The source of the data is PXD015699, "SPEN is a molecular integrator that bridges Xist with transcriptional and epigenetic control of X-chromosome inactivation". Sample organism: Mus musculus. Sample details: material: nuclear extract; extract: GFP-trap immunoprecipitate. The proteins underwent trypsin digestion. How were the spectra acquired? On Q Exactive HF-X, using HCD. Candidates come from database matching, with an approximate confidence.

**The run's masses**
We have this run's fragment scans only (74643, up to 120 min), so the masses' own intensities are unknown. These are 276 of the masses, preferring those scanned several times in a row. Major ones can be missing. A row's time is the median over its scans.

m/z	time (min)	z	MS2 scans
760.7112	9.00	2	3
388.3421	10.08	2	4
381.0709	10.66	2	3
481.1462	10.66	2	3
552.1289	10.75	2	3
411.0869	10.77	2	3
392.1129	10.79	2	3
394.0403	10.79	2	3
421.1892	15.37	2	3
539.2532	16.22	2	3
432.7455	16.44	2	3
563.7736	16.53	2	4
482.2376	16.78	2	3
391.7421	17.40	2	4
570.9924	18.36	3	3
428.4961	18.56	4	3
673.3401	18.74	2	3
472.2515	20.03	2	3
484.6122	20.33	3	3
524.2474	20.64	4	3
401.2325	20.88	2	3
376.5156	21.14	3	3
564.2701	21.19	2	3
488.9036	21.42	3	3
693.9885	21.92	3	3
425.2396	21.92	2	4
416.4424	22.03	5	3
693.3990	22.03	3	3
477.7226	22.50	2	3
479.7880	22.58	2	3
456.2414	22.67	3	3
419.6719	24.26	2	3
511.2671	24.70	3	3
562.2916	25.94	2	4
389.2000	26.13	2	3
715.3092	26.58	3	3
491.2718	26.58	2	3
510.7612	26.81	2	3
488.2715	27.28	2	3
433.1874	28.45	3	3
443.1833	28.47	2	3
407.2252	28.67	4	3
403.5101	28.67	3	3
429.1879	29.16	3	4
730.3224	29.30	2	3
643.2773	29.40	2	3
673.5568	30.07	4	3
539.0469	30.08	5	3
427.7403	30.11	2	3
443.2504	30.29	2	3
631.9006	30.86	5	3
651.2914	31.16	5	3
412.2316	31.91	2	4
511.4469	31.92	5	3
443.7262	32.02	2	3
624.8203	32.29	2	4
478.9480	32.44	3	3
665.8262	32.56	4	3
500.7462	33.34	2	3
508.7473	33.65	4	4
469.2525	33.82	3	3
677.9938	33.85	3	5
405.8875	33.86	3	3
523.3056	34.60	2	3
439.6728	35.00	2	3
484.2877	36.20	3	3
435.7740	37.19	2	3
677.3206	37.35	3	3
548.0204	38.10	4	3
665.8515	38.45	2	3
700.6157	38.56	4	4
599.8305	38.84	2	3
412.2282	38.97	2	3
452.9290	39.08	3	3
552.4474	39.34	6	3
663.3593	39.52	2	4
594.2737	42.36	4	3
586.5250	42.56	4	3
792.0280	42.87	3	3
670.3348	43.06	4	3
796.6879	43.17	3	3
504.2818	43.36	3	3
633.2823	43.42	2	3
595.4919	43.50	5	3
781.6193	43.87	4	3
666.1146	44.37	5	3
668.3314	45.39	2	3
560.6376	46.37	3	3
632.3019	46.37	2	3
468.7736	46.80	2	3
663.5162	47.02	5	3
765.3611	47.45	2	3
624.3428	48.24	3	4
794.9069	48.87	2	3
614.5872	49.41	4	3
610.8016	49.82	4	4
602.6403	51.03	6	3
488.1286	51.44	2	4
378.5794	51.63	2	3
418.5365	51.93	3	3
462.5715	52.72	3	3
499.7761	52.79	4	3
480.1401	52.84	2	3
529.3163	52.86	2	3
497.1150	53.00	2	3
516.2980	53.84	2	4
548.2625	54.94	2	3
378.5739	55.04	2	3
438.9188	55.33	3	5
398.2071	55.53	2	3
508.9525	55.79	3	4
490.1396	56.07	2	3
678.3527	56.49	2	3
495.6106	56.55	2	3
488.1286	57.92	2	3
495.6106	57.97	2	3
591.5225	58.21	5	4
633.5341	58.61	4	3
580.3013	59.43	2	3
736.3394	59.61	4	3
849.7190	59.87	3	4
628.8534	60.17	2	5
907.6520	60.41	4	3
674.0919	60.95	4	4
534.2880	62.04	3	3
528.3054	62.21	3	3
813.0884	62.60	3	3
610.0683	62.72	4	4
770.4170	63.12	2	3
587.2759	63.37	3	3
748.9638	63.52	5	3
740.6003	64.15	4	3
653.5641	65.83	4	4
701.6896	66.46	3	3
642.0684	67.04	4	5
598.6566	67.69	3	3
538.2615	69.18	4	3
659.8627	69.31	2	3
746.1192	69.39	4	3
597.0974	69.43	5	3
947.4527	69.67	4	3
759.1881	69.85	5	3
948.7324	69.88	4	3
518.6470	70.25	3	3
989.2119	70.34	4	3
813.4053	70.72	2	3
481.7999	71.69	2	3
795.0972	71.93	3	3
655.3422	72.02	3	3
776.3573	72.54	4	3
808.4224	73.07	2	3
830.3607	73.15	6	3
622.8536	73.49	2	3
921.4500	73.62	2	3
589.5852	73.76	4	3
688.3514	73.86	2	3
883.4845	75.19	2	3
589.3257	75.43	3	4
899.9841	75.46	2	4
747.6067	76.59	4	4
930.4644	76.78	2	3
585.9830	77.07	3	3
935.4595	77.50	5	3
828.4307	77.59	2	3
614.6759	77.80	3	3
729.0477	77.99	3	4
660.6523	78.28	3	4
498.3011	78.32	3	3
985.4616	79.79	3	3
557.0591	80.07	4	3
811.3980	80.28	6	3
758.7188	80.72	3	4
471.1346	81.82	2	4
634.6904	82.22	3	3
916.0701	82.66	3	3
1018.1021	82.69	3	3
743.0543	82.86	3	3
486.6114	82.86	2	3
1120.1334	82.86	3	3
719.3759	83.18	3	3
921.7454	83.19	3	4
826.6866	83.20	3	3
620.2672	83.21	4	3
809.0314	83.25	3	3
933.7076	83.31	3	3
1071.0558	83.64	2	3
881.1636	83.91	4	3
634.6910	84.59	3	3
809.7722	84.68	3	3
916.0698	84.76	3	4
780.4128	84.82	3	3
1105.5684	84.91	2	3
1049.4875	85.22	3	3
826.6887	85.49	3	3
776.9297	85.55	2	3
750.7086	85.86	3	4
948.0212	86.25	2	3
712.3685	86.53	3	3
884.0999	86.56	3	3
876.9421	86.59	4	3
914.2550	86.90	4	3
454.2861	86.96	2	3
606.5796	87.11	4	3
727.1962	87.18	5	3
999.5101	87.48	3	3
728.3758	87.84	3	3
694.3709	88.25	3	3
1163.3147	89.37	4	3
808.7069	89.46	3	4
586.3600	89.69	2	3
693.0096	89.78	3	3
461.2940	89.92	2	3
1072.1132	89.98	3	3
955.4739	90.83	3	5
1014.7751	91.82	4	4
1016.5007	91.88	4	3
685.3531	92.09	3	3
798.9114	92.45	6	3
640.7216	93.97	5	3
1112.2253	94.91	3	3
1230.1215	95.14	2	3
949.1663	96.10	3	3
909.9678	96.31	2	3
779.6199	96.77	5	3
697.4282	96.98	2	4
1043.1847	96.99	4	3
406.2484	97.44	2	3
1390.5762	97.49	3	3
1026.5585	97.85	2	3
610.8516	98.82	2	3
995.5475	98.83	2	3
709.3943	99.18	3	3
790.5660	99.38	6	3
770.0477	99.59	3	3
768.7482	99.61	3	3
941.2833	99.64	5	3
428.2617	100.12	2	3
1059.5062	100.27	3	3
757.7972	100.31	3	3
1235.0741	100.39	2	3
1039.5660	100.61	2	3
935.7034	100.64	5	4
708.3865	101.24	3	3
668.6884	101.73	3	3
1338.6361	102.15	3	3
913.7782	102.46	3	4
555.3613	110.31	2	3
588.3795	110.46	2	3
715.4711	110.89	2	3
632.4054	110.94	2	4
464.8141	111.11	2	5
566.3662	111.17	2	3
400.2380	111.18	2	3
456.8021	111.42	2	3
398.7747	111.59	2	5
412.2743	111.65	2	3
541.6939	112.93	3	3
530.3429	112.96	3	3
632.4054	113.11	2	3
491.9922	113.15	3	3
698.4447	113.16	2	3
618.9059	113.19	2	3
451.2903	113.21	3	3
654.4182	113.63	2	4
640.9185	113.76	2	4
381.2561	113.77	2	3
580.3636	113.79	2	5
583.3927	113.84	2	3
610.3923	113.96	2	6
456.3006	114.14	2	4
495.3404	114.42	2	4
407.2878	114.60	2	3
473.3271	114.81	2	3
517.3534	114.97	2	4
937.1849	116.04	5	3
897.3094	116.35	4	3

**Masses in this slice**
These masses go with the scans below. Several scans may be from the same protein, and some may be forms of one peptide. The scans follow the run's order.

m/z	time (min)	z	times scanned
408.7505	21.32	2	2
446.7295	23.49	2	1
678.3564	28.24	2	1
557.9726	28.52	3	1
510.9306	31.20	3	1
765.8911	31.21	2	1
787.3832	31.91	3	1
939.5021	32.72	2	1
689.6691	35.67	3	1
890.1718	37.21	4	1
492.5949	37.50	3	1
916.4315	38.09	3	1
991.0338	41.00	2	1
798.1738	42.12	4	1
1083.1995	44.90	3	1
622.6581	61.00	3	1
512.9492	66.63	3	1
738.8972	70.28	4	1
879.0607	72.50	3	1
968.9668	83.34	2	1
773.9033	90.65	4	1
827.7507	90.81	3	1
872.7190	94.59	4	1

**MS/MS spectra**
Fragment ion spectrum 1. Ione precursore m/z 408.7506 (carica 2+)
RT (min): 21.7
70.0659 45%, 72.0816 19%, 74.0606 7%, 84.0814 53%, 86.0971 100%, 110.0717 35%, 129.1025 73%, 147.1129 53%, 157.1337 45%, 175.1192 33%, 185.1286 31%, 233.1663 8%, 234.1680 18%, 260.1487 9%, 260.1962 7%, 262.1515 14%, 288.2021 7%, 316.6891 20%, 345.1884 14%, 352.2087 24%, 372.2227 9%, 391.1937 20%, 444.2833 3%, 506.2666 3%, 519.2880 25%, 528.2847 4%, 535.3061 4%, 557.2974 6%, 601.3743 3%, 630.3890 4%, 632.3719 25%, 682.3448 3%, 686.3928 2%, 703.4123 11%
Call: LALKESR
Posterior probability: 99%
Fragment ions: {"175.1192": "y1", "262.1515": "y2", "391.1937": "y3", "519.2880": "y4", "260.1487": "y4++", "632.3719": "y5", "316.6891": "y5++", "703.4123": "y6", "352.2087": "y6++", "185.1286": "b2", "157.1337": "a2", "84.0814": "imm(K-NH3)", "86.0971": "imm(L/I)"}

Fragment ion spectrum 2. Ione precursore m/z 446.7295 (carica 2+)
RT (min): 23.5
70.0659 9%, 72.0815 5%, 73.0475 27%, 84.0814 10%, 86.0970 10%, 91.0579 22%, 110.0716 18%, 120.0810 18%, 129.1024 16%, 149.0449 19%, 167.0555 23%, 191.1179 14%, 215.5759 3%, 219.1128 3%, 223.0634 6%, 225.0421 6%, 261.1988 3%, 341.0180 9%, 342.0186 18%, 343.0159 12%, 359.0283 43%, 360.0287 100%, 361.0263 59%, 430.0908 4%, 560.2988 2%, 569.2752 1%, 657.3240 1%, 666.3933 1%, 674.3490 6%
Call: AFNNPTTK
Posterior probability: 55%
Fragment ions: {"560.2988": "y5", "674.3490": "y6", "219.1128": "b2", "129.1024": "y1-H2O", "657.3240": "y6-NH3", "191.1179": "a2", "70.0659": "imm(P)", "84.0814": "imm(K-NH3)", "120.0810": "imm(F)"}

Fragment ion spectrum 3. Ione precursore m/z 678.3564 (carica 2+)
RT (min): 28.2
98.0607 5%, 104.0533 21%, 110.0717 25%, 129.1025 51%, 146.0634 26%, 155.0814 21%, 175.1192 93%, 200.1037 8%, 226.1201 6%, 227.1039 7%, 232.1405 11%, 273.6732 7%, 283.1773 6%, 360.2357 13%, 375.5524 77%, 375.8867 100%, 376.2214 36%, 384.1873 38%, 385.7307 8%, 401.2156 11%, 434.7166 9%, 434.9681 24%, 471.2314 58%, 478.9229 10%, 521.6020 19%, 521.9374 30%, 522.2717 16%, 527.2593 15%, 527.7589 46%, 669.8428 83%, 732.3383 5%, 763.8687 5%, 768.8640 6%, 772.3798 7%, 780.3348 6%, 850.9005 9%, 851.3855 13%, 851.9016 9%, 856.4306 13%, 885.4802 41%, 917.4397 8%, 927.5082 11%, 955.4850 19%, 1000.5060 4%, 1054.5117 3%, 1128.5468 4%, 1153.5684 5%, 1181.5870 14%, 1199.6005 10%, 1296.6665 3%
Call: RAQDASLNVPER
Posterior probability: 99%
Fragment ions: {"175.1192": "y1", "401.2156": "y3", "885.4802": "y8", "1000.5060": "y9", "1199.6005": "y11", "471.2314": "b4", "856.4306": "b8", "955.4850": "b9", "1181.5870": "b11", "384.1873": "y3-NH3", "669.8428": "prec-NH3++"}

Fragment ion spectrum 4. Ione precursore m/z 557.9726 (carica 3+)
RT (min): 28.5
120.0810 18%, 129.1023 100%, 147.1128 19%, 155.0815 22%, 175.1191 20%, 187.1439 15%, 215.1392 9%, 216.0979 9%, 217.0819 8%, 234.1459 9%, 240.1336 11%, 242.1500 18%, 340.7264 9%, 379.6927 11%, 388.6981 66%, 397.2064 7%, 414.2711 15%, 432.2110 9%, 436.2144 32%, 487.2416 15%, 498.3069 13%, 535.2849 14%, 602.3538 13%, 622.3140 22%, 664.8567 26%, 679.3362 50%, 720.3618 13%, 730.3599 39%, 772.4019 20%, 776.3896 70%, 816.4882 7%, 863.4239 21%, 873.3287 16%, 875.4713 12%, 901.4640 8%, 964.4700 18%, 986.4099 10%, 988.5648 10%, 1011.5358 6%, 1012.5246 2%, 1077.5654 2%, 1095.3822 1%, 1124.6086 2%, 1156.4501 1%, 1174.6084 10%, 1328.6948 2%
Call: LQKQPLTSPGSVSSSR
Posterior probability: 99%
Fragment ions: {"175.1191": "y1", "436.2144": "y4", "535.2849": "y5", "622.3140": "y6", "679.3362": "y7", "776.3896": "y8", "388.6981": "y8++", "863.4239": "y9", "432.2110": "y9++", "964.4700": "y10", "1077.5654": "y11", "1174.6084": "y12", "242.1500": "b2", "498.3069": "b4", "379.6927": "y8-H2O++", "155.0815": "PG internal", "187.1439": "LT-CO internal", "215.1392": "LT internal"}

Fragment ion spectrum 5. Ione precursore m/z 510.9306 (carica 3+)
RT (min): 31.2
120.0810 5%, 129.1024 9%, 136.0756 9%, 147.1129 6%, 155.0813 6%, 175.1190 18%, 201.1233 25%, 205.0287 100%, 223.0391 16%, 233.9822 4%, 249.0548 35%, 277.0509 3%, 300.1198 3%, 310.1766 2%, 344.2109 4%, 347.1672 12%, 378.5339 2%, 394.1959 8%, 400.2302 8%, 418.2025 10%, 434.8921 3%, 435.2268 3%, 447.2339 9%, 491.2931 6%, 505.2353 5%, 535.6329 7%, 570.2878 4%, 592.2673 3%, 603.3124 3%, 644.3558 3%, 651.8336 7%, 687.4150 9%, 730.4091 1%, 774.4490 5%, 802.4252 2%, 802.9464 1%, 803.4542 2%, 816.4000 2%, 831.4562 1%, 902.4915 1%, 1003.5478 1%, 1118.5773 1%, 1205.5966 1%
Call: DIPSDTQSPVSTKR
Posterior probability: 99%
Fragment ions: {"175.1190": "y1", "491.2931": "y4", "687.4150": "y6", "344.2109": "y6++", "774.4490": "y7", "902.4915": "y8", "1003.5478": "y9", "1118.5773": "y10", "1205.5966": "y11", "603.3124": "y11++", "651.8336": "y12++", "434.8921": "y12+++", "201.1233": "a2", "300.1198": "PSD internal", "435.2268": "y12+++ M+1"}

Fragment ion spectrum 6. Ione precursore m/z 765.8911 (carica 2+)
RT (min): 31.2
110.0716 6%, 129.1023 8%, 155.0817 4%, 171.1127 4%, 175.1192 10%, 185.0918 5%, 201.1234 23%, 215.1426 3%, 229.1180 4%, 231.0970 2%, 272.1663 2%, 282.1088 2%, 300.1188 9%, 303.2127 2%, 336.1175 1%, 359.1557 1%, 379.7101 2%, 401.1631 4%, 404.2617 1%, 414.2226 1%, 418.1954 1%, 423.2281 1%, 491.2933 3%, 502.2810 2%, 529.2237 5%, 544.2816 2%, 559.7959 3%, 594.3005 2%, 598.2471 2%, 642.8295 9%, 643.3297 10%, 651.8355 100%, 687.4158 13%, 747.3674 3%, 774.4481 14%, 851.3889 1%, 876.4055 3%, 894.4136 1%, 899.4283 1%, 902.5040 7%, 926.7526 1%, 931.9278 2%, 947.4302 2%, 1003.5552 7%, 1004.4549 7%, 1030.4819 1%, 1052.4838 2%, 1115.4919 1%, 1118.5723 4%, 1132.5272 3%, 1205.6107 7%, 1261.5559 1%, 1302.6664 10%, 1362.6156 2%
The same neutral mass as scan 5, at another charge and at about the same time. Recurring here: scan 5's y4, y6, y7, y8, y9, y10, y11 and y12++.
Call: DIPSDTQSPVSTKR
Posterior probability: 99%
Fragment ions: {"175.1192": "y1", "303.2127": "y2", "404.2617": "y3", "491.2933": "y4", "687.4158": "y6", "774.4481": "y7", "902.5040": "y8", "1003.5552": "y9", "502.2810": "y9++", "1118.5723": "y10", "559.7959": "y10++", "1205.6107": "y11", "1302.6664": "y12", "651.8355": "y12++", "229.1180": "b2", "594.3005": "y11-H2O++", "642.8295": "y12-H2O++", "643.3297": "y12-NH3++", "201.1234": "a2", "185.0918": "PS internal", "282.1088": "PSD-H2O internal", "300.1188": "PSD internal", "529.2237": "PSDTQ internal"}
Probable second peptide in the scan: AVTEQGAELSNEER, charge 2, m/z 766.86; its peaks: b2 171.1127, y6 747.3674, y7 876.4055, y10 1132.5272, y12 1362.6156

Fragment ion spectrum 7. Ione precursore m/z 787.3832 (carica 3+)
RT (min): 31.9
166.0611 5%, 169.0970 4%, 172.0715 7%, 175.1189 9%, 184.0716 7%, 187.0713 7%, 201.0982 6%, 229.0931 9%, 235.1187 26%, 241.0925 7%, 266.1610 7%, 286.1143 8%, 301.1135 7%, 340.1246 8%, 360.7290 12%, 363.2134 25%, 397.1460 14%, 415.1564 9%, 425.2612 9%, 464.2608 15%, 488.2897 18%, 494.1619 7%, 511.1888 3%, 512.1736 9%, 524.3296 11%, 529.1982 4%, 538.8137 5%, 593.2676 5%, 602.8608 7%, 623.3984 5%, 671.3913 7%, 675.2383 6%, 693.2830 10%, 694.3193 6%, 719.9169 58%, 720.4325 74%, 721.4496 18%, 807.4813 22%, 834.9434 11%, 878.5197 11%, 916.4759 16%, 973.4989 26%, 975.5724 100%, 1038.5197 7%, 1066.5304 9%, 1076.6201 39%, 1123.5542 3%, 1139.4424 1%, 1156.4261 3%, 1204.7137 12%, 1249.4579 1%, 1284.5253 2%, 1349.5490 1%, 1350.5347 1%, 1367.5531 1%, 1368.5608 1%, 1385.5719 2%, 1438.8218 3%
Call: unidentified

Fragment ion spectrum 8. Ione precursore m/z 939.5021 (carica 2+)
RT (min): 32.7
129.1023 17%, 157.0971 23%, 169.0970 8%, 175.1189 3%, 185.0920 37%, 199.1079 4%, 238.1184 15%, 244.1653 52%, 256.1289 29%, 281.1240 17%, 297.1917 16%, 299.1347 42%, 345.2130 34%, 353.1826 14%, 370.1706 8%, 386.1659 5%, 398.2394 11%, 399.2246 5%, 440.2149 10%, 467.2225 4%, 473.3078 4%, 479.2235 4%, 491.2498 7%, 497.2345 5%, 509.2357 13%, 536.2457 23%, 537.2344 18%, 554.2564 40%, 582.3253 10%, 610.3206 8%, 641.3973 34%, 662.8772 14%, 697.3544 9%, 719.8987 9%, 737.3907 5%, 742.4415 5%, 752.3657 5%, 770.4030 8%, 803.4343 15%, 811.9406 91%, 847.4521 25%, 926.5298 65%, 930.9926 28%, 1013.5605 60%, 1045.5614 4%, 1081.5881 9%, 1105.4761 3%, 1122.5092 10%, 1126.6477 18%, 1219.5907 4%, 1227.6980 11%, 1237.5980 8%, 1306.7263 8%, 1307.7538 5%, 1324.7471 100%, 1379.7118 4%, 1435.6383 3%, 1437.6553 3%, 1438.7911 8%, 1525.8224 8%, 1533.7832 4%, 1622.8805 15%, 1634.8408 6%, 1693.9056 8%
Call: SPAPSNPTLSPSTPAKTPK
Posterior probability: 99%
Fragment ions: {"244.1653": "y2", "345.2130": "y3", "473.3078": "y4", "641.3973": "y6", "742.4415": "y7", "926.5298": "y9", "1013.5605": "y10", "1126.6477": "y11", "1227.6980": "y12", "1324.7471": "y13", "662.8772": "y13++", "1438.7911": "y14", "719.8987": "y14++", "1525.8224": "y15", "1622.8805": "y16", "811.9406": "y16++", "1693.9056": "y17", "847.4521": "y17++", "185.0920": "b2", "256.1289": "b3", "353.1826": "b4", "440.2149": "b5", "554.2564": "b6", "1237.5980": "b13", "1533.7832": "b16", "1634.8408": "b17", "129.1023": "y1-H2O", "1306.7263": "y13-H2O", "803.4343": "y16-NH3++", "238.1184": "b3-H2O", "536.2457": "b6-H2O", "537.2344": "b6-NH3", "1219.5907": "b13-H2O", "157.0971": "a2", "930.9926": "prec-NH3++", "169.0970": "PA internal", "199.1079": "PT internal", "281.1240": "PSN-H2O internal", "297.1917": "PAK internal", "299.1347": "PSN internal", "370.1706": "APSN internal", "398.2394": "TPAK internal", "399.2246": "PTLS internal", "467.2225": "PAPSN internal", "497.2345": "PSNPT internal", "582.3253": "PSTPAK internal", "610.3206": "PSNPTL internal"}

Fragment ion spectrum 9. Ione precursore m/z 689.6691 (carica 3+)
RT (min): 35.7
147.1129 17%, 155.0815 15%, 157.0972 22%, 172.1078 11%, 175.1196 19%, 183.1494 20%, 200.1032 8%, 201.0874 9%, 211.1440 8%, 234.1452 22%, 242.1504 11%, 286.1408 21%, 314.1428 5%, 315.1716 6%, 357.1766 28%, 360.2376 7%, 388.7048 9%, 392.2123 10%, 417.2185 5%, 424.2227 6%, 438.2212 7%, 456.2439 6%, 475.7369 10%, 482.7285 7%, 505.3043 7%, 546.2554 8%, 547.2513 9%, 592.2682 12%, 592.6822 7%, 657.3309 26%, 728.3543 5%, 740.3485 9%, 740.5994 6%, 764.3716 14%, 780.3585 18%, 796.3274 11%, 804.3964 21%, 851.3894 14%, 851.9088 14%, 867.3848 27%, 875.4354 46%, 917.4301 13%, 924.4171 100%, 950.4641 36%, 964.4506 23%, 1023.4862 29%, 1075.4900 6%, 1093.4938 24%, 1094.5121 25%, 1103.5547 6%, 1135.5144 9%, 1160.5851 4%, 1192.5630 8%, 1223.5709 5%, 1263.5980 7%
Call: TERGNVFAVEAENREMSK
Posterior probability: 99%
Fragment ions: {"147.1129": "y1", "234.1452": "y2", "764.3716": "y6", "964.4506": "y8", "482.7285": "y8++", "1093.4938": "y9", "547.2513": "y9++", "1192.5630": "y10", "1263.5980": "y11", "657.3309": "b6", "804.3964": "b7", "875.4354": "b8", "438.2212": "b8++", "1103.5547": "b10", "851.9088": "b15++", "917.4301": "b16++", "1075.4900": "y9-H2O"}

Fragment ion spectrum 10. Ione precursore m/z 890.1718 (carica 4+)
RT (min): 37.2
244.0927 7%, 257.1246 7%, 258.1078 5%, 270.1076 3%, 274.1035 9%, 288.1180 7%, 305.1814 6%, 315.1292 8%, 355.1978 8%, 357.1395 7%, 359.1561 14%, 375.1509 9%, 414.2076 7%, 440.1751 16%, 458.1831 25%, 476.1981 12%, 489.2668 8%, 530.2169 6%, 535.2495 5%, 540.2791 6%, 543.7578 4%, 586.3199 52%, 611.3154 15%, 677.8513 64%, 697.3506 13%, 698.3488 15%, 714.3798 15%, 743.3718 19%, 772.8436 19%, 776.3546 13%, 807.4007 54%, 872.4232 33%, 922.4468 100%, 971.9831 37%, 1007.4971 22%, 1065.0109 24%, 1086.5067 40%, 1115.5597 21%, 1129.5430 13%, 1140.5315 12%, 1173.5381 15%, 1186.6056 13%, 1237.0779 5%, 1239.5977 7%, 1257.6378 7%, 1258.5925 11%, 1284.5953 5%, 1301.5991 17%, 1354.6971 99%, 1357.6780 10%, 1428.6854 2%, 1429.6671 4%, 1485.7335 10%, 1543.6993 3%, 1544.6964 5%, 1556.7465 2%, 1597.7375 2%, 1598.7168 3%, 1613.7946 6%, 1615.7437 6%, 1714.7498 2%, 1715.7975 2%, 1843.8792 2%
Call: SEGTTPEKNAASQQDAVTEGAMPAATGKDQPPSTGK
Posterior probability: 99%
Fragment ions: {"305.1814": "y3", "489.2668": "y5", "586.3199": "y6", "714.3798": "y7", "1115.5597": "y11", "1186.6056": "y12", "1257.6378": "y13", "1354.6971": "y14", "677.8513": "y14++", "1485.7335": "y15", "743.3718": "y15++", "1613.7946": "y17", "807.4007": "y17++", "1843.8792": "y19", "922.4468": "y19++", "971.9831": "y20++", "1007.4971": "y21++", "1065.0109": "y22++", "1428.6854": "y29++", "274.1035": "b3", "375.1509": "b4", "476.1981": "b5", "1086.5067": "b11", "543.7578": "b11++", "1173.5381": "b12", "1301.5991": "b13", "1429.6671": "b14", "772.8436": "b15++", "697.3506": "y7-NH3", "357.1395": "b4-H2O", "458.1831": "b5-H2O", "244.0927": "QD internal", "257.1246": "QQ internal", "258.1078": "EGA internal", "270.1076": "EGT-H2O internal", "288.1180": "EGT internal", "315.1292": "QDA internal", "355.1978": "PEK internal", "359.1561": "TEGA internal", "540.2791": "PEKNA internal", "611.3154": "PEKNAA internal"}

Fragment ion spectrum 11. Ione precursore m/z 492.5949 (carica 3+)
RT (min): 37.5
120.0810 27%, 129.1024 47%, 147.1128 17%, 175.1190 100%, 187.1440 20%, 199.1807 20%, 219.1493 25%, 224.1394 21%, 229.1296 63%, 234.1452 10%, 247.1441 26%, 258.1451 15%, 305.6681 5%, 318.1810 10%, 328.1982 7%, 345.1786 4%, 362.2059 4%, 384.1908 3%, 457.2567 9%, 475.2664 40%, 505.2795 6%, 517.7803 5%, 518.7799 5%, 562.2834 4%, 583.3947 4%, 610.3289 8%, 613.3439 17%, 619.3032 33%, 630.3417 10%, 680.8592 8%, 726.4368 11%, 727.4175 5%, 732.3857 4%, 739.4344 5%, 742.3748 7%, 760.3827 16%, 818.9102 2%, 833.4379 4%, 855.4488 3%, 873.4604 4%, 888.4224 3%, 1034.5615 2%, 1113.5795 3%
Call: ATQTLQTLGEAQSK
Posterior probability: 90%
Fragment ions: {"147.1128": "y1", "234.1452": "y2", "362.2059": "y3", "562.2834": "y5", "619.3032": "y6", "732.3857": "y7", "833.4379": "y8", "129.1024": "y1-H2O", "345.1786": "y3-NH3", "384.1908": "b4-H2O"}

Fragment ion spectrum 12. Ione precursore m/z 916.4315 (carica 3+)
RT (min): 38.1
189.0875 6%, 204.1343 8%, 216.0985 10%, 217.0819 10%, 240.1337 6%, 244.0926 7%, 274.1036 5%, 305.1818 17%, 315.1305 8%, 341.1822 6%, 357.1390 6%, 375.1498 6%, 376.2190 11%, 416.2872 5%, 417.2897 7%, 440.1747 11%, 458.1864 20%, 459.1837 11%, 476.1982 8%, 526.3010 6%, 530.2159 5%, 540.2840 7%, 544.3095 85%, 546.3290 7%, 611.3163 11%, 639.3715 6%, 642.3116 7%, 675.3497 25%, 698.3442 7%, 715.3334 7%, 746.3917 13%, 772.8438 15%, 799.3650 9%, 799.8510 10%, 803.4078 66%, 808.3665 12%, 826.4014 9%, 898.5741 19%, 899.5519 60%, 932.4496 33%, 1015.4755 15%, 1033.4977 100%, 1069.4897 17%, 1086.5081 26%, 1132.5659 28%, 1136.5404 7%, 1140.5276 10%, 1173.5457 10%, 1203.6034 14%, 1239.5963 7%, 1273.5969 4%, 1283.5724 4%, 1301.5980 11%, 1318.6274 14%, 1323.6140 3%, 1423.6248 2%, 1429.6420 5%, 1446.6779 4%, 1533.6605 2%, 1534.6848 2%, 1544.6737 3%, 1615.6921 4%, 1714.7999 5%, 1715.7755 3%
Against scan 10, this peptide measures about 810.39 Da lighter. Recurring here: that scan's b3, b4, b5, b11, b12, b13, b15++ and y3. Moved by the same mass: scan 10's y12 to 376.2190 (y4 here), y14 to 544.3095 (y6 here), y15 to 675.3497 (y7 here), y17 to 803.4078 (y9 here), y19 to 1033.4977 (y11 here).
Call: SEGTTPEKNAASQQDAVTEGAMPAATGK
Posterior probability: 99%
Fragment ions: {"204.1343": "y2", "305.1818": "y3", "376.2190": "y4", "544.3095": "y6", "675.3497": "y7", "746.3917": "y8", "803.4078": "y9", "932.4496": "y10", "1033.4977": "y11", "1132.5659": "y12", "1203.6034": "y13", "1318.6274": "y14", "1446.6779": "y15", "1136.5404": "y23++", "217.0819": "b2", "274.1036": "b3", "375.1498": "b4", "476.1982": "b5", "1015.4755": "b10", "1086.5081": "b11", "1173.5457": "b12", "1301.5980": "b13", "715.3334": "b14++", "1544.6737": "b15", "772.8438": "b15++", "808.3665": "b16++", "1714.7999": "b17", "526.3010": "y6-H2O", "1715.7755": "y18-NH3", "357.1390": "b4-H2O", "458.1864": "b5-H2O", "799.3650": "b16-H2O++", "799.8510": "b16-NH3++", "189.0875": "a2", "1273.5969": "a13", "216.0985": "SQ internal", "240.1337": "PAA internal", "244.0926": "QD internal", "315.1305": "QDA internal", "341.1822": "PAAT internal", "459.1837": "SQQD internal", "611.3163": "PEKNAA internal"}

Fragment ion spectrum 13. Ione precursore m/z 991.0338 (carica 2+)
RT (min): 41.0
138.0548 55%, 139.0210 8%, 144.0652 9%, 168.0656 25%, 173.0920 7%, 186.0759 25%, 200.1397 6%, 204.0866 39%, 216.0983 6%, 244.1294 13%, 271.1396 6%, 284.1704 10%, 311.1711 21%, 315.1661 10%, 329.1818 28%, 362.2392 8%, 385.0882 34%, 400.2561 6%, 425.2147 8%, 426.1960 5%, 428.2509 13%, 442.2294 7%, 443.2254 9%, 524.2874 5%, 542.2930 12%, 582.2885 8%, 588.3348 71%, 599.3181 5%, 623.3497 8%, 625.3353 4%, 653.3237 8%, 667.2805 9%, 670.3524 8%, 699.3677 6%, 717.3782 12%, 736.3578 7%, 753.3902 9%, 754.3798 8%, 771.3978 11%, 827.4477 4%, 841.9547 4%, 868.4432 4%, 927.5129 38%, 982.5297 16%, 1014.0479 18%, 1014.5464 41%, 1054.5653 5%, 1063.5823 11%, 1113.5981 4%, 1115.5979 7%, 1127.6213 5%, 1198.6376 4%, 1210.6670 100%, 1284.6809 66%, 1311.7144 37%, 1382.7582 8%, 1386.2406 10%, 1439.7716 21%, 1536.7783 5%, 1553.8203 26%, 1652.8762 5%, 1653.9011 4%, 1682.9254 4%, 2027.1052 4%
Call: LSQVNGATPVSPIEPESKK
Posterior probability: 99%
Fragment ions: {"362.2392": "y3", "588.3348": "y5", "717.3782": "y6", "927.5129": "y8", "1014.5464": "y9", "1210.6670": "y11", "1311.7144": "y12", "1382.7582": "y13", "1439.7716": "y14", "1553.8203": "y15", "1652.8762": "y16", "329.1818": "b3", "428.2509": "b4", "542.2930": "b5", "599.3181": "b6", "670.3524": "b7", "771.3978": "b8", "699.3677": "y6-H2O", "1536.7783": "y15-NH3", "311.1711": "b3-H2O", "524.2874": "b5-H2O", "582.2885": "b6-NH3", "653.3237": "b7-NH3", "753.3902": "b8-H2O", "754.3798": "b8-NH3", "400.2561": "a4", "173.0920": "AT internal", "216.0983": "SQ internal", "271.1396": "VNG internal", "315.1661": "SQV internal", "442.2294": "PESK internal"}

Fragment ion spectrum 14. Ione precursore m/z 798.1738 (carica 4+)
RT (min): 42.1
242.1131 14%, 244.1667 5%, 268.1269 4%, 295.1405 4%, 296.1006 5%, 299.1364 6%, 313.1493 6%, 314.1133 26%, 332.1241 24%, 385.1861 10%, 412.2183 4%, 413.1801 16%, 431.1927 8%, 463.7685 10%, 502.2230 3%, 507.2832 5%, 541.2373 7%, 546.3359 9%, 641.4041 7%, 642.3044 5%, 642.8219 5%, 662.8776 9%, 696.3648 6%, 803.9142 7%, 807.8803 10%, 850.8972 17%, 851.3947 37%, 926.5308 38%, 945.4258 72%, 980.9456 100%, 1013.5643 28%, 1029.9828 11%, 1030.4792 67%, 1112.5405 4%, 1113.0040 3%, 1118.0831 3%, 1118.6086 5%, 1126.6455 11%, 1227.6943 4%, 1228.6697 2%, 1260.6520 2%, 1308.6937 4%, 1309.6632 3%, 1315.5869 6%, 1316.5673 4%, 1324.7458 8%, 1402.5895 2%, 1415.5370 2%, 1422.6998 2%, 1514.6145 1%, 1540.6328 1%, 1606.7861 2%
Relative to scan 8, the neutral mass is about 1311.68 Da heavier. Recurring here: scan 8's y2, y6, y9, y10, y11, y12, y13 and y13++.
Call: ASTPSQVNGITGAKSPAPSNPTLSPSTPAKTPK
Posterior probability: 90%
Fragment ions: {"244.1667": "y2", "641.4041": "y6", "926.5308": "y9", "463.7685": "y9++", "1013.5643": "y10", "507.2832": "y10++", "1126.6455": "y11", "1227.6943": "y12", "1324.7458": "y13", "662.8776": "y13++", "242.1131": "b3-H2O", "295.1405": "PSQ-H2O internal", "299.1364": "PSN internal", "313.1493": "PSQ internal", "412.2183": "PSQV internal"}

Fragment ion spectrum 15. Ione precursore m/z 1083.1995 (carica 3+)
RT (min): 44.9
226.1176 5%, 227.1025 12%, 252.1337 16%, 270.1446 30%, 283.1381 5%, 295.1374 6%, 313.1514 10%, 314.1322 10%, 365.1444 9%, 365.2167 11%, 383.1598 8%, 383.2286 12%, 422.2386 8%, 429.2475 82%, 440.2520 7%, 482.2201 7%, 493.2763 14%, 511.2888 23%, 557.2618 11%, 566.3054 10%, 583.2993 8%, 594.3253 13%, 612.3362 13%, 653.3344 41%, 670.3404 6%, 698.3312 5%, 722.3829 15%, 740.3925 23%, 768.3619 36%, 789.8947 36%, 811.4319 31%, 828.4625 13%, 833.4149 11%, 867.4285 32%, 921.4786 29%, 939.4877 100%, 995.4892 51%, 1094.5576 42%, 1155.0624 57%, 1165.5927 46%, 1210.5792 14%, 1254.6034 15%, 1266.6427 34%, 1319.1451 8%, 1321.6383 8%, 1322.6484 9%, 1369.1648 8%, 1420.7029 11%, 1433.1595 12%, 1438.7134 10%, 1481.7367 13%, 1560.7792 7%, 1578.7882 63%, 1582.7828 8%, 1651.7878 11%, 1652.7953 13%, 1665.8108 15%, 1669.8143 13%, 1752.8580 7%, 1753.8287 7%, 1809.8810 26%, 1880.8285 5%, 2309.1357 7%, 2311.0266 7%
Call: PATLGATQAQPESSVGSSPSQTAVQVDSHPGQK
Posterior probability: 99%
Fragment ions: {"429.2475": "y4", "566.3054": "y5", "653.3344": "y6", "768.3619": "y7", "867.4285": "y8", "995.4892": "y9", "1094.5576": "y10", "583.2993": "y11++", "1266.6427": "y12", "1481.7367": "y14", "1578.7882": "y15", "789.8947": "y15++", "1665.8108": "y16", "833.4149": "y16++", "1752.8580": "y17", "1809.8810": "y18", "2309.1357": "y23", "1155.0624": "y23++", "1254.6034": "y25++", "1369.1648": "y27++", "1433.1595": "y29++", "270.1446": "b3", "383.2286": "b4", "440.2520": "b5", "511.2888": "b6", "612.3362": "b7", "740.3925": "b8", "811.4319": "b9", "939.4877": "b10", "1165.5927": "b12", "1438.7134": "b15", "1582.7828": "b17", "1669.8143": "b18", "1560.7792": "y15-H2O", "1210.5792": "y24-NH3++", "252.1337": "b3-H2O", "365.2167": "b4-H2O", "422.2386": "b5-H2O", "493.2763": "b6-H2O", "594.3253": "b7-H2O", "722.3829": "b8-H2O", "921.4786": "b10-H2O", "1321.6383": "b14-H2O", "1322.6484": "b14-NH3", "1420.7029": "b15-H2O", "1651.7878": "b18-H2O", "1652.7953": "b18-NH3", "226.1176": "QP internal", "227.1025": "PE internal", "283.1381": "PGQ internal", "313.1514": "PSQ internal", "314.1322": "PES internal"}

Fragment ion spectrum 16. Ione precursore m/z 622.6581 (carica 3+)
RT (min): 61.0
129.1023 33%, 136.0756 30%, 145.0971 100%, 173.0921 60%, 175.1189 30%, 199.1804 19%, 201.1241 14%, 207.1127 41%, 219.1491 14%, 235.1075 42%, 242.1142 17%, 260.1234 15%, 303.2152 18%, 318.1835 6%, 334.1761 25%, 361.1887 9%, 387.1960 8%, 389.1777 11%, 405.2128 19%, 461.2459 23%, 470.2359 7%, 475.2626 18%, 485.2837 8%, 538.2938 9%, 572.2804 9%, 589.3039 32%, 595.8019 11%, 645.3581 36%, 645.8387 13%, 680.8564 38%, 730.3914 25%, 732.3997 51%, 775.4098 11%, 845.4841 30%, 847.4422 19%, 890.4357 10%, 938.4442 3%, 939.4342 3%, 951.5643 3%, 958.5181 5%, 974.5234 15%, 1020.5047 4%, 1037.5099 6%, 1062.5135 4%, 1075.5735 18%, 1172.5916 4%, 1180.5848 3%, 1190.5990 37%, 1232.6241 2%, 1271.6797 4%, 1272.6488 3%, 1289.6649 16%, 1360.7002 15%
Call: TASFVAVDTELSGLGDRK
Posterior probability: 99%
Fragment ions: {"303.2152": "y2", "475.2626": "y4", "732.3997": "y7", "845.4841": "y8", "974.5234": "y9", "1075.5735": "y10", "538.2938": "y10++", "1190.5990": "y11", "595.8019": "y11++", "1289.6649": "y12", "1360.7002": "y13", "680.8564": "y13++", "730.3914": "y14++", "847.4422": "y16++", "173.0921": "b2", "260.1234": "b3", "129.1023": "y1-H2O", "1172.5916": "y11-H2O", "1272.6488": "y12-NH3", "242.1142": "b3-H2O", "389.1777": "b4-H2O", "145.0971": "a2", "201.1241": "LS internal", "207.1127": "SF-CO internal", "235.1075": "SF internal", "318.1835": "FVA internal", "334.1761": "SFV internal", "405.2128": "ASFV internal"}
Probable second peptide in the scan: NGVQAMVEFDSVQSAQR, charge 3, m/z 622.63; its peaks: y1 175.1189, y4 461.2459, b5 470.2359, y5 589.3039, y7 775.4098, y8 890.4357

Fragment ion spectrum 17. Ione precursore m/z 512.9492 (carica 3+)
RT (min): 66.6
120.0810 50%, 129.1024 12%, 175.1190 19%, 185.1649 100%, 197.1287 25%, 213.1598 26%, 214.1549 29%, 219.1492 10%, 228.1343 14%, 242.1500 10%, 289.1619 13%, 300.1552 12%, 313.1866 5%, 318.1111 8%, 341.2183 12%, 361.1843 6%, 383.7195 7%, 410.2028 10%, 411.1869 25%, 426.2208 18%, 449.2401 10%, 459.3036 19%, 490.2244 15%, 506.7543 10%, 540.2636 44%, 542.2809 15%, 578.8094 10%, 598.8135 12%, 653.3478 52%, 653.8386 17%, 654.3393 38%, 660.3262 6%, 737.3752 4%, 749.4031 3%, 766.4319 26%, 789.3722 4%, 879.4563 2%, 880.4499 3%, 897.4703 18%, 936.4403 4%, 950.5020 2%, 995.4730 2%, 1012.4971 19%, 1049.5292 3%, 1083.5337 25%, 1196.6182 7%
Call: LVQLADMLLNHNR
Posterior probability: 99%
Fragment ions: {"175.1190": "y1", "289.1619": "y2", "426.2208": "y3", "540.2636": "y4", "653.3478": "y5", "766.4319": "y6", "383.7195": "y6++", "897.4703": "y7", "449.2401": "y7++", "1012.4971": "y8", "506.7543": "y8++", "1083.5337": "y9", "1196.6182": "y10", "598.8135": "y10++", "213.1598": "b2", "341.2183": "b3", "749.4031": "y6-NH3", "880.4499": "y7-NH3", "995.4730": "y8-NH3", "653.8386": "y11-H2O++", "185.1649": "a2", "214.1549": "QL-CO internal", "228.1343": "VQ internal", "242.1500": "QL internal", "300.1552": "LAD internal", "313.1866": "QLA internal", "318.1111": "ADM internal"}
Probable second peptide in the scan: FVDKLFEAVEEGR, charge 3, m/z 513.60; its peaks: y3 361.1843, y4 490.2244, y6 660.3262, y7 789.3722, b7 879.4563, y8 936.4403, b8 950.5020, y9 1049.5292

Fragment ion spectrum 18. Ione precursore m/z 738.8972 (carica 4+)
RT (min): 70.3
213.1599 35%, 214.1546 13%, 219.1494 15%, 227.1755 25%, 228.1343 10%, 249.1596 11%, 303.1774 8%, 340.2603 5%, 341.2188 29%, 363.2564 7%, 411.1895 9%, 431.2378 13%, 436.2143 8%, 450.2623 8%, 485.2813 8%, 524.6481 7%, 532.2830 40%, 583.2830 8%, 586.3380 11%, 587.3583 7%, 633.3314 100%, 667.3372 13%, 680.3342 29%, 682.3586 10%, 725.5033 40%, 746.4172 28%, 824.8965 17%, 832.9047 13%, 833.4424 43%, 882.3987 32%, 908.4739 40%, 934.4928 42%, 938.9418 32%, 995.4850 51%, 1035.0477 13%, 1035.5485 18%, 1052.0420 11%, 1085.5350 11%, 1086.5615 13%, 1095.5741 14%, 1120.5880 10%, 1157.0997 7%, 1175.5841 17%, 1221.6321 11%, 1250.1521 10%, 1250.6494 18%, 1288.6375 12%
Relative to scan 17, this peptide measures about 1415.73 Da heavier. Recurring here: that scan's b2 and b3. Moved by the same mass, divided by the ion's charge: scan 17's y7++ to 1157.0997 (y20++ here).
Call: LVQLADMLLNHNRNVTSVTSLTTQQR
Posterior probability: 99%
Fragment ions: {"303.1774": "y2", "431.2378": "y3", "532.2830": "y4", "633.3314": "y5", "746.4172": "y6", "833.4424": "y7", "934.4928": "y8", "1120.5880": "y10", "1221.6321": "y11", "1035.0477": "y18++", "1157.0997": "y20++", "1250.1521": "y22++", "213.1599": "b2", "341.2188": "b3", "908.4739": "b16-NH3++", "1052.0420": "b19-NH3++", "1095.5741": "b20-NH3++", "227.1755": "LL internal", "228.1343": "VQ internal", "1035.5485": "y18++ M+1", "1250.6494": "y22++ M+1"}

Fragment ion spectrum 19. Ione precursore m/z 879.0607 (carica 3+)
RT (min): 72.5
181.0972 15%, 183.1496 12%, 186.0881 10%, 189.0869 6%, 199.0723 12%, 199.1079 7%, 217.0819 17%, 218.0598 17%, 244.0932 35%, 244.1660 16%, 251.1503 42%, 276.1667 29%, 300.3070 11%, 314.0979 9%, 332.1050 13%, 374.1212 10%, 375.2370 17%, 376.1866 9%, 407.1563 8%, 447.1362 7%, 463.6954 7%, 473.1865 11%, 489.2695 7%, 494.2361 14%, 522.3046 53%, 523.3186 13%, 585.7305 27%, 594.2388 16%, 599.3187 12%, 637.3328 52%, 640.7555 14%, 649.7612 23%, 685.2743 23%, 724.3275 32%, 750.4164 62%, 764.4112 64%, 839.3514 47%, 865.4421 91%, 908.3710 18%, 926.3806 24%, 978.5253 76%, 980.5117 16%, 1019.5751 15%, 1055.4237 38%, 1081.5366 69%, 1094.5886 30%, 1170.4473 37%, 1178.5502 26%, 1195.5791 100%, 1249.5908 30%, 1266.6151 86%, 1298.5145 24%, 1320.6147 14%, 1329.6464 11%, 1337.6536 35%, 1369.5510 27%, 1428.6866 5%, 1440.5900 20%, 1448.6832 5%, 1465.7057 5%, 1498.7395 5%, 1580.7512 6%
Call: LHGADTEDSEDQAANCLDLDFVTR
Posterior probability: 99%
Fragment ions: {"276.1667": "y2", "375.2370": "y3", "522.3046": "y4", "637.3328": "y5", "750.4164": "y6", "865.4421": "y7", "978.5253": "y8", "1081.5366": "y9", "1195.5791": "y10", "1266.6151": "y11", "1337.6536": "y12", "1465.7057": "y13", "1580.7512": "y14", "251.1503": "b2", "494.2361": "b5", "724.3275": "b7", "839.3514": "b8", "926.3806": "b9", "463.6954": "b9++", "1055.4237": "b10", "1170.4473": "b11", "585.7305": "b11++", "1298.5145": "b12", "649.7612": "b12++", "1369.5510": "b13", "685.2743": "b13++", "1440.5900": "b14", "1178.5502": "y10-NH3", "1249.5908": "y11-NH3", "1320.6147": "y12-NH3", "1448.6832": "y13-NH3", "908.3710": "b9-H2O", "640.7555": "b12-H2O++", "186.0881": "AN internal", "189.0869": "DT-CO internal", "199.0723": "DT-H2O internal", "217.0819": "DT internal", "218.0598": "NC internal", "244.0932": "DQ internal", "376.1866": "LDF internal", "447.1362": "DSED internal"}

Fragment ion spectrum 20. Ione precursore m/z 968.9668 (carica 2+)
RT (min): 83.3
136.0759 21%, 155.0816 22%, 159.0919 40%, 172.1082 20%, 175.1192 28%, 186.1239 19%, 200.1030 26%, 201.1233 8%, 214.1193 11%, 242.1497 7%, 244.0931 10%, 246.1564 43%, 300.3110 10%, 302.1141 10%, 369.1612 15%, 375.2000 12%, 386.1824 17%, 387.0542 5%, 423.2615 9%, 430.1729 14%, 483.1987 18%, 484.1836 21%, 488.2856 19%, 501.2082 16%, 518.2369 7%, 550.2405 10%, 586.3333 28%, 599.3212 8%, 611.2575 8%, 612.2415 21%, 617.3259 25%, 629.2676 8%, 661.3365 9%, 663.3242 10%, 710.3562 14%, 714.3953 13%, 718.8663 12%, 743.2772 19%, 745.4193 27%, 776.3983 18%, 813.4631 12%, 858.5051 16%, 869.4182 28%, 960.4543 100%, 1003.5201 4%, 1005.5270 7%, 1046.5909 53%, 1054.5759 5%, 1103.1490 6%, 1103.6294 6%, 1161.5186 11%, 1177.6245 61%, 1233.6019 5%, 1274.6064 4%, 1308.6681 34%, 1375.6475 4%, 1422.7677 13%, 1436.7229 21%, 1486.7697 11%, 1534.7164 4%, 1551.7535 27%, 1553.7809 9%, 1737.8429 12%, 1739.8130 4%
Call: QAWDQMMSTLKELEAR
Posterior probability: 99%
Fragment ions: {"175.1192": "y1", "246.1564": "y2", "375.2000": "y3", "488.2856": "y4", "617.3259": "y5", "745.4193": "y6", "858.5051": "y7", "1046.5909": "y9", "1177.6245": "y10", "1308.6681": "y11", "1436.7229": "y12", "718.8663": "y12++", "1551.7535": "y13", "1737.8429": "y14", "869.4182": "y14++", "200.1030": "b2", "386.1824": "b3", "501.2082": "b4", "629.2676": "b5", "599.3212": "y5-H2O", "710.3562": "y12-NH3++", "1534.7164": "y13-NH3", "483.1987": "b4-H2O", "484.1836": "b4-NH3", "611.2575": "b5-H2O", "612.2415": "b5-NH3", "743.2772": "b6-NH3", "172.1082": "a2", "960.4543": "prec-NH3++", "244.0931": "DQ internal", "302.1141": "WD internal", "430.1729": "WDQ internal", "159.0919": "imm(W)"}

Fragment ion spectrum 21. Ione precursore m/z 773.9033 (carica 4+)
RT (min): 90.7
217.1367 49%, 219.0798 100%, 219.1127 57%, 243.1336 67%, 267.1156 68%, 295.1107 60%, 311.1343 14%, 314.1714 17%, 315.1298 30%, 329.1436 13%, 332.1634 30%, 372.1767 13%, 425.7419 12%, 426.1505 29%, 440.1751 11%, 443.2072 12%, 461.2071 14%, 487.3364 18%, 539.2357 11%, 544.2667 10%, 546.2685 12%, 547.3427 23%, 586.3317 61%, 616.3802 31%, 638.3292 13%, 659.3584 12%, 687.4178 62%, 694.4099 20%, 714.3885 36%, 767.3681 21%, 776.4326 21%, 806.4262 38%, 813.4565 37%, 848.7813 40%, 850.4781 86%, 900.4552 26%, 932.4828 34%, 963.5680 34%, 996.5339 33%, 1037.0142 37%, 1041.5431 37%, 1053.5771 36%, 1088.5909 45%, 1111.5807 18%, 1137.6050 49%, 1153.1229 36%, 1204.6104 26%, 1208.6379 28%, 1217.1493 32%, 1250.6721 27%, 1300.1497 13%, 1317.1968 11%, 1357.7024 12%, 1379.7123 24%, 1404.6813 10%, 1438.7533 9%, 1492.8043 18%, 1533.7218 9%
Call: SMLEAQQEALEELKLESAELYAEAIKR
Posterior probability: 99%
Fragment ions: {"487.3364": "y4", "616.3802": "y5", "687.4178": "y6", "850.4781": "y7", "425.7419": "y7++", "963.5680": "y8", "1250.6721": "y11", "1379.7123": "y12", "1492.8043": "y13", "996.5339": "y17++", "1088.5909": "y19++", "1153.1229": "y20++", "1217.1493": "y21++", "219.0798": "b2", "332.1634": "b3", "461.2071": "b4", "1208.6379": "y21-NH3++", "311.1343": "EAQ-H2O internal", "314.1714": "LEA internal", "329.1436": "EAQ internal", "372.1767": "LEE internal"}

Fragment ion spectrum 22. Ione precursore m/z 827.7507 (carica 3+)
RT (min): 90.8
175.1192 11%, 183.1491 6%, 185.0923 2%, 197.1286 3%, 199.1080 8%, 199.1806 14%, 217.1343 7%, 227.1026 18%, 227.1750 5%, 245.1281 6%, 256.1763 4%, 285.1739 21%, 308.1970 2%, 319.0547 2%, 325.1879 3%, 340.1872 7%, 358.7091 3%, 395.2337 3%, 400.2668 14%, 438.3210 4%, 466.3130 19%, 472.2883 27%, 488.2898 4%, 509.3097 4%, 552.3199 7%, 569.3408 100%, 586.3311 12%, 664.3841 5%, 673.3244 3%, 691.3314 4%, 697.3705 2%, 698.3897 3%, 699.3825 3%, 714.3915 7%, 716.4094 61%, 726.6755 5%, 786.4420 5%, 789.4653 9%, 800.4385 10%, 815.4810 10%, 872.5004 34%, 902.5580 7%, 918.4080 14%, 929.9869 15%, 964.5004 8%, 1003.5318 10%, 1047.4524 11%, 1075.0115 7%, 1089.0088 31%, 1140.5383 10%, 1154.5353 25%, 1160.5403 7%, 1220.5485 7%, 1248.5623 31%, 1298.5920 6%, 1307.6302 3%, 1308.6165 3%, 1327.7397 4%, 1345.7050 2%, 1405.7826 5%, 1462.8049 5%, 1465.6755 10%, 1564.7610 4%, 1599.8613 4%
Call: IIPEISTYVGTFLEGCQDDPKR
Posterior probability: 90%
Fragment ions: {"175.1192": "y1", "400.2668": "y3", "918.4080": "y8", "1047.4524": "y9", "1160.5403": "y10", "1465.6755": "y13", "1564.7610": "y14", "227.1750": "b2", "199.1806": "a2"}

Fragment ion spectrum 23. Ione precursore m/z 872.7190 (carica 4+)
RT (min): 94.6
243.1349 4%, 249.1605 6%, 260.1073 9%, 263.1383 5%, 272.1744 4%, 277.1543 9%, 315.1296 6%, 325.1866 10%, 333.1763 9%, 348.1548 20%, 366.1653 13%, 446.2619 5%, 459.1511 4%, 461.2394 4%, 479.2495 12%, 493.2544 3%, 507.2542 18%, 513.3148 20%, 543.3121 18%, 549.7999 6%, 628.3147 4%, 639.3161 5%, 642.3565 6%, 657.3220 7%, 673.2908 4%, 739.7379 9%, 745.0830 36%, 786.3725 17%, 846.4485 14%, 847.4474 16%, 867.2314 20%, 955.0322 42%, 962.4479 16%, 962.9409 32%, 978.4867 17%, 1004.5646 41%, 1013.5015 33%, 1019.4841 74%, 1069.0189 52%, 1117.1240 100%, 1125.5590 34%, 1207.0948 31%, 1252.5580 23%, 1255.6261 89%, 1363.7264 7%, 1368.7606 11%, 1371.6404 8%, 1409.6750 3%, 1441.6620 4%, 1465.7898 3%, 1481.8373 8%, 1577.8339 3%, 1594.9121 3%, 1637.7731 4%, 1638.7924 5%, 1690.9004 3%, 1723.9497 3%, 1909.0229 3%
Call: VQISRDGQELEPQVGEQLLQLWERLPLGEK
Posterior probability: 90%
Fragment ions: {"333.1763": "y3", "446.2619": "y4", "543.3121": "y5", "1368.7606": "y11", "1481.8373": "y12", "1594.9121": "y13", "955.0322": "y16++", "1004.5646": "y17++", "1117.1240": "y19++", "745.0830": "y19+++", "1013.5015": "b9", "507.2542": "b9++", "1255.6261": "b11", "628.3147": "b11++", "243.1349": "EL internal", "315.1296": "GQE internal", "325.1866": "PQV internal"}
Probable second peptide in the scan: TTYLVLDEADRMLDMGFEPQIR, charge 3, m/z 871.76; its peaks: b3 366.1653, b4 479.2495, y4 513.3148, y5 642.3565, y7 846.4485

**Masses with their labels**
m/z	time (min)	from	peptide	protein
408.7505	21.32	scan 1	LALKESR	Mybbp1a
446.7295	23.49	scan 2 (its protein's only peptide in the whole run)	AFNNPTTK (uncertain)	Usp45, if the peptide is right (rests on one peptide)
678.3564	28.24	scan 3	RAQDASLNVPER	Mybbp1a
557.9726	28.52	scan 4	LQKQPLTSPGSVSSSR	Dmtn
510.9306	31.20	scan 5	DIPSDTQSPVSTKR	Mybbp1a
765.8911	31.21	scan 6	DIPSDTQSPVSTKR	Mybbp1a
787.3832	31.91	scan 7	unlabelled	-
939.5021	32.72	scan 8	SPAPSNPTLSPSTPAKTPK	Mybbp1a
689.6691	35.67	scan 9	TERGNVFAVEAENREMSK	Ythdc2
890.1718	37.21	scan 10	SEGTTPEKNAASQQDAVTEGAMPAATGKDQPPSTGK	Mybbp1a
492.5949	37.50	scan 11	ATQTLQTLGEAQSK	Mybbp1a
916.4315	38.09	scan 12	SEGTTPEKNAASQQDAVTEGAMPAATGK	Mybbp1a
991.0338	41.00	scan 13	LSQVNGATPVSPIEPESKK	Mybbp1a
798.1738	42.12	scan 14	ASTPSQVNGITGAKSPAPSNPTLSPSTPAKTPK	Mybbp1a
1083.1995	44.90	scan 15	PATLGATQAQPESSVGSSPSQTAVQVDSHPGQK	Bicral
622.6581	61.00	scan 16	TASFVAVDTELSGLGDRK	Toe1
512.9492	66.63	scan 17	LVQLADMLLNHNR	Mybbp1a
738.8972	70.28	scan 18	LVQLADMLLNHNRNVTSVTSLTTQQR	Mybbp1a
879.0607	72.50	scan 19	LHGADTEDSEDQAANCLDLDFVTR	Mybbp1a
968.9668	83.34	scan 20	QAWDQMMSTLKELEAR	Mybbp1a
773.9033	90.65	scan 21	SMLEAQQEALEELKLESAELYAEAIKR	Mrpl40
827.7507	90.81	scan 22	IIPEISTYVGTFLEGCQDDPKR	Mybbp1a
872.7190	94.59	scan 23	VQISRDGQELEPQVGEQLLQLWERLPLGEK	Ythdc2

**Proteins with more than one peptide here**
- Scans 1, 3, 5, 6, 8, 10, 11, 12, 13, 14, 17, 18, 19, 20 and 22: 14 peptides of Myb-binding protein 1A (Mybbp1a, Q7TPV4). These scans cover residues 272-278, 346-367, 430-441, 543-584, 948-971, 1060-1073, 1157-1170, 1187-1222, 1230-1262 and 1270-1288 of its 1344 residues.
- Scans 9 and 23: 2 peptides of 3'-5' RNA helicase YTHDC2 (Ythdc2, B2RR83). These scans cover residues 163-180 and 1412-1441 of its 1445 residues.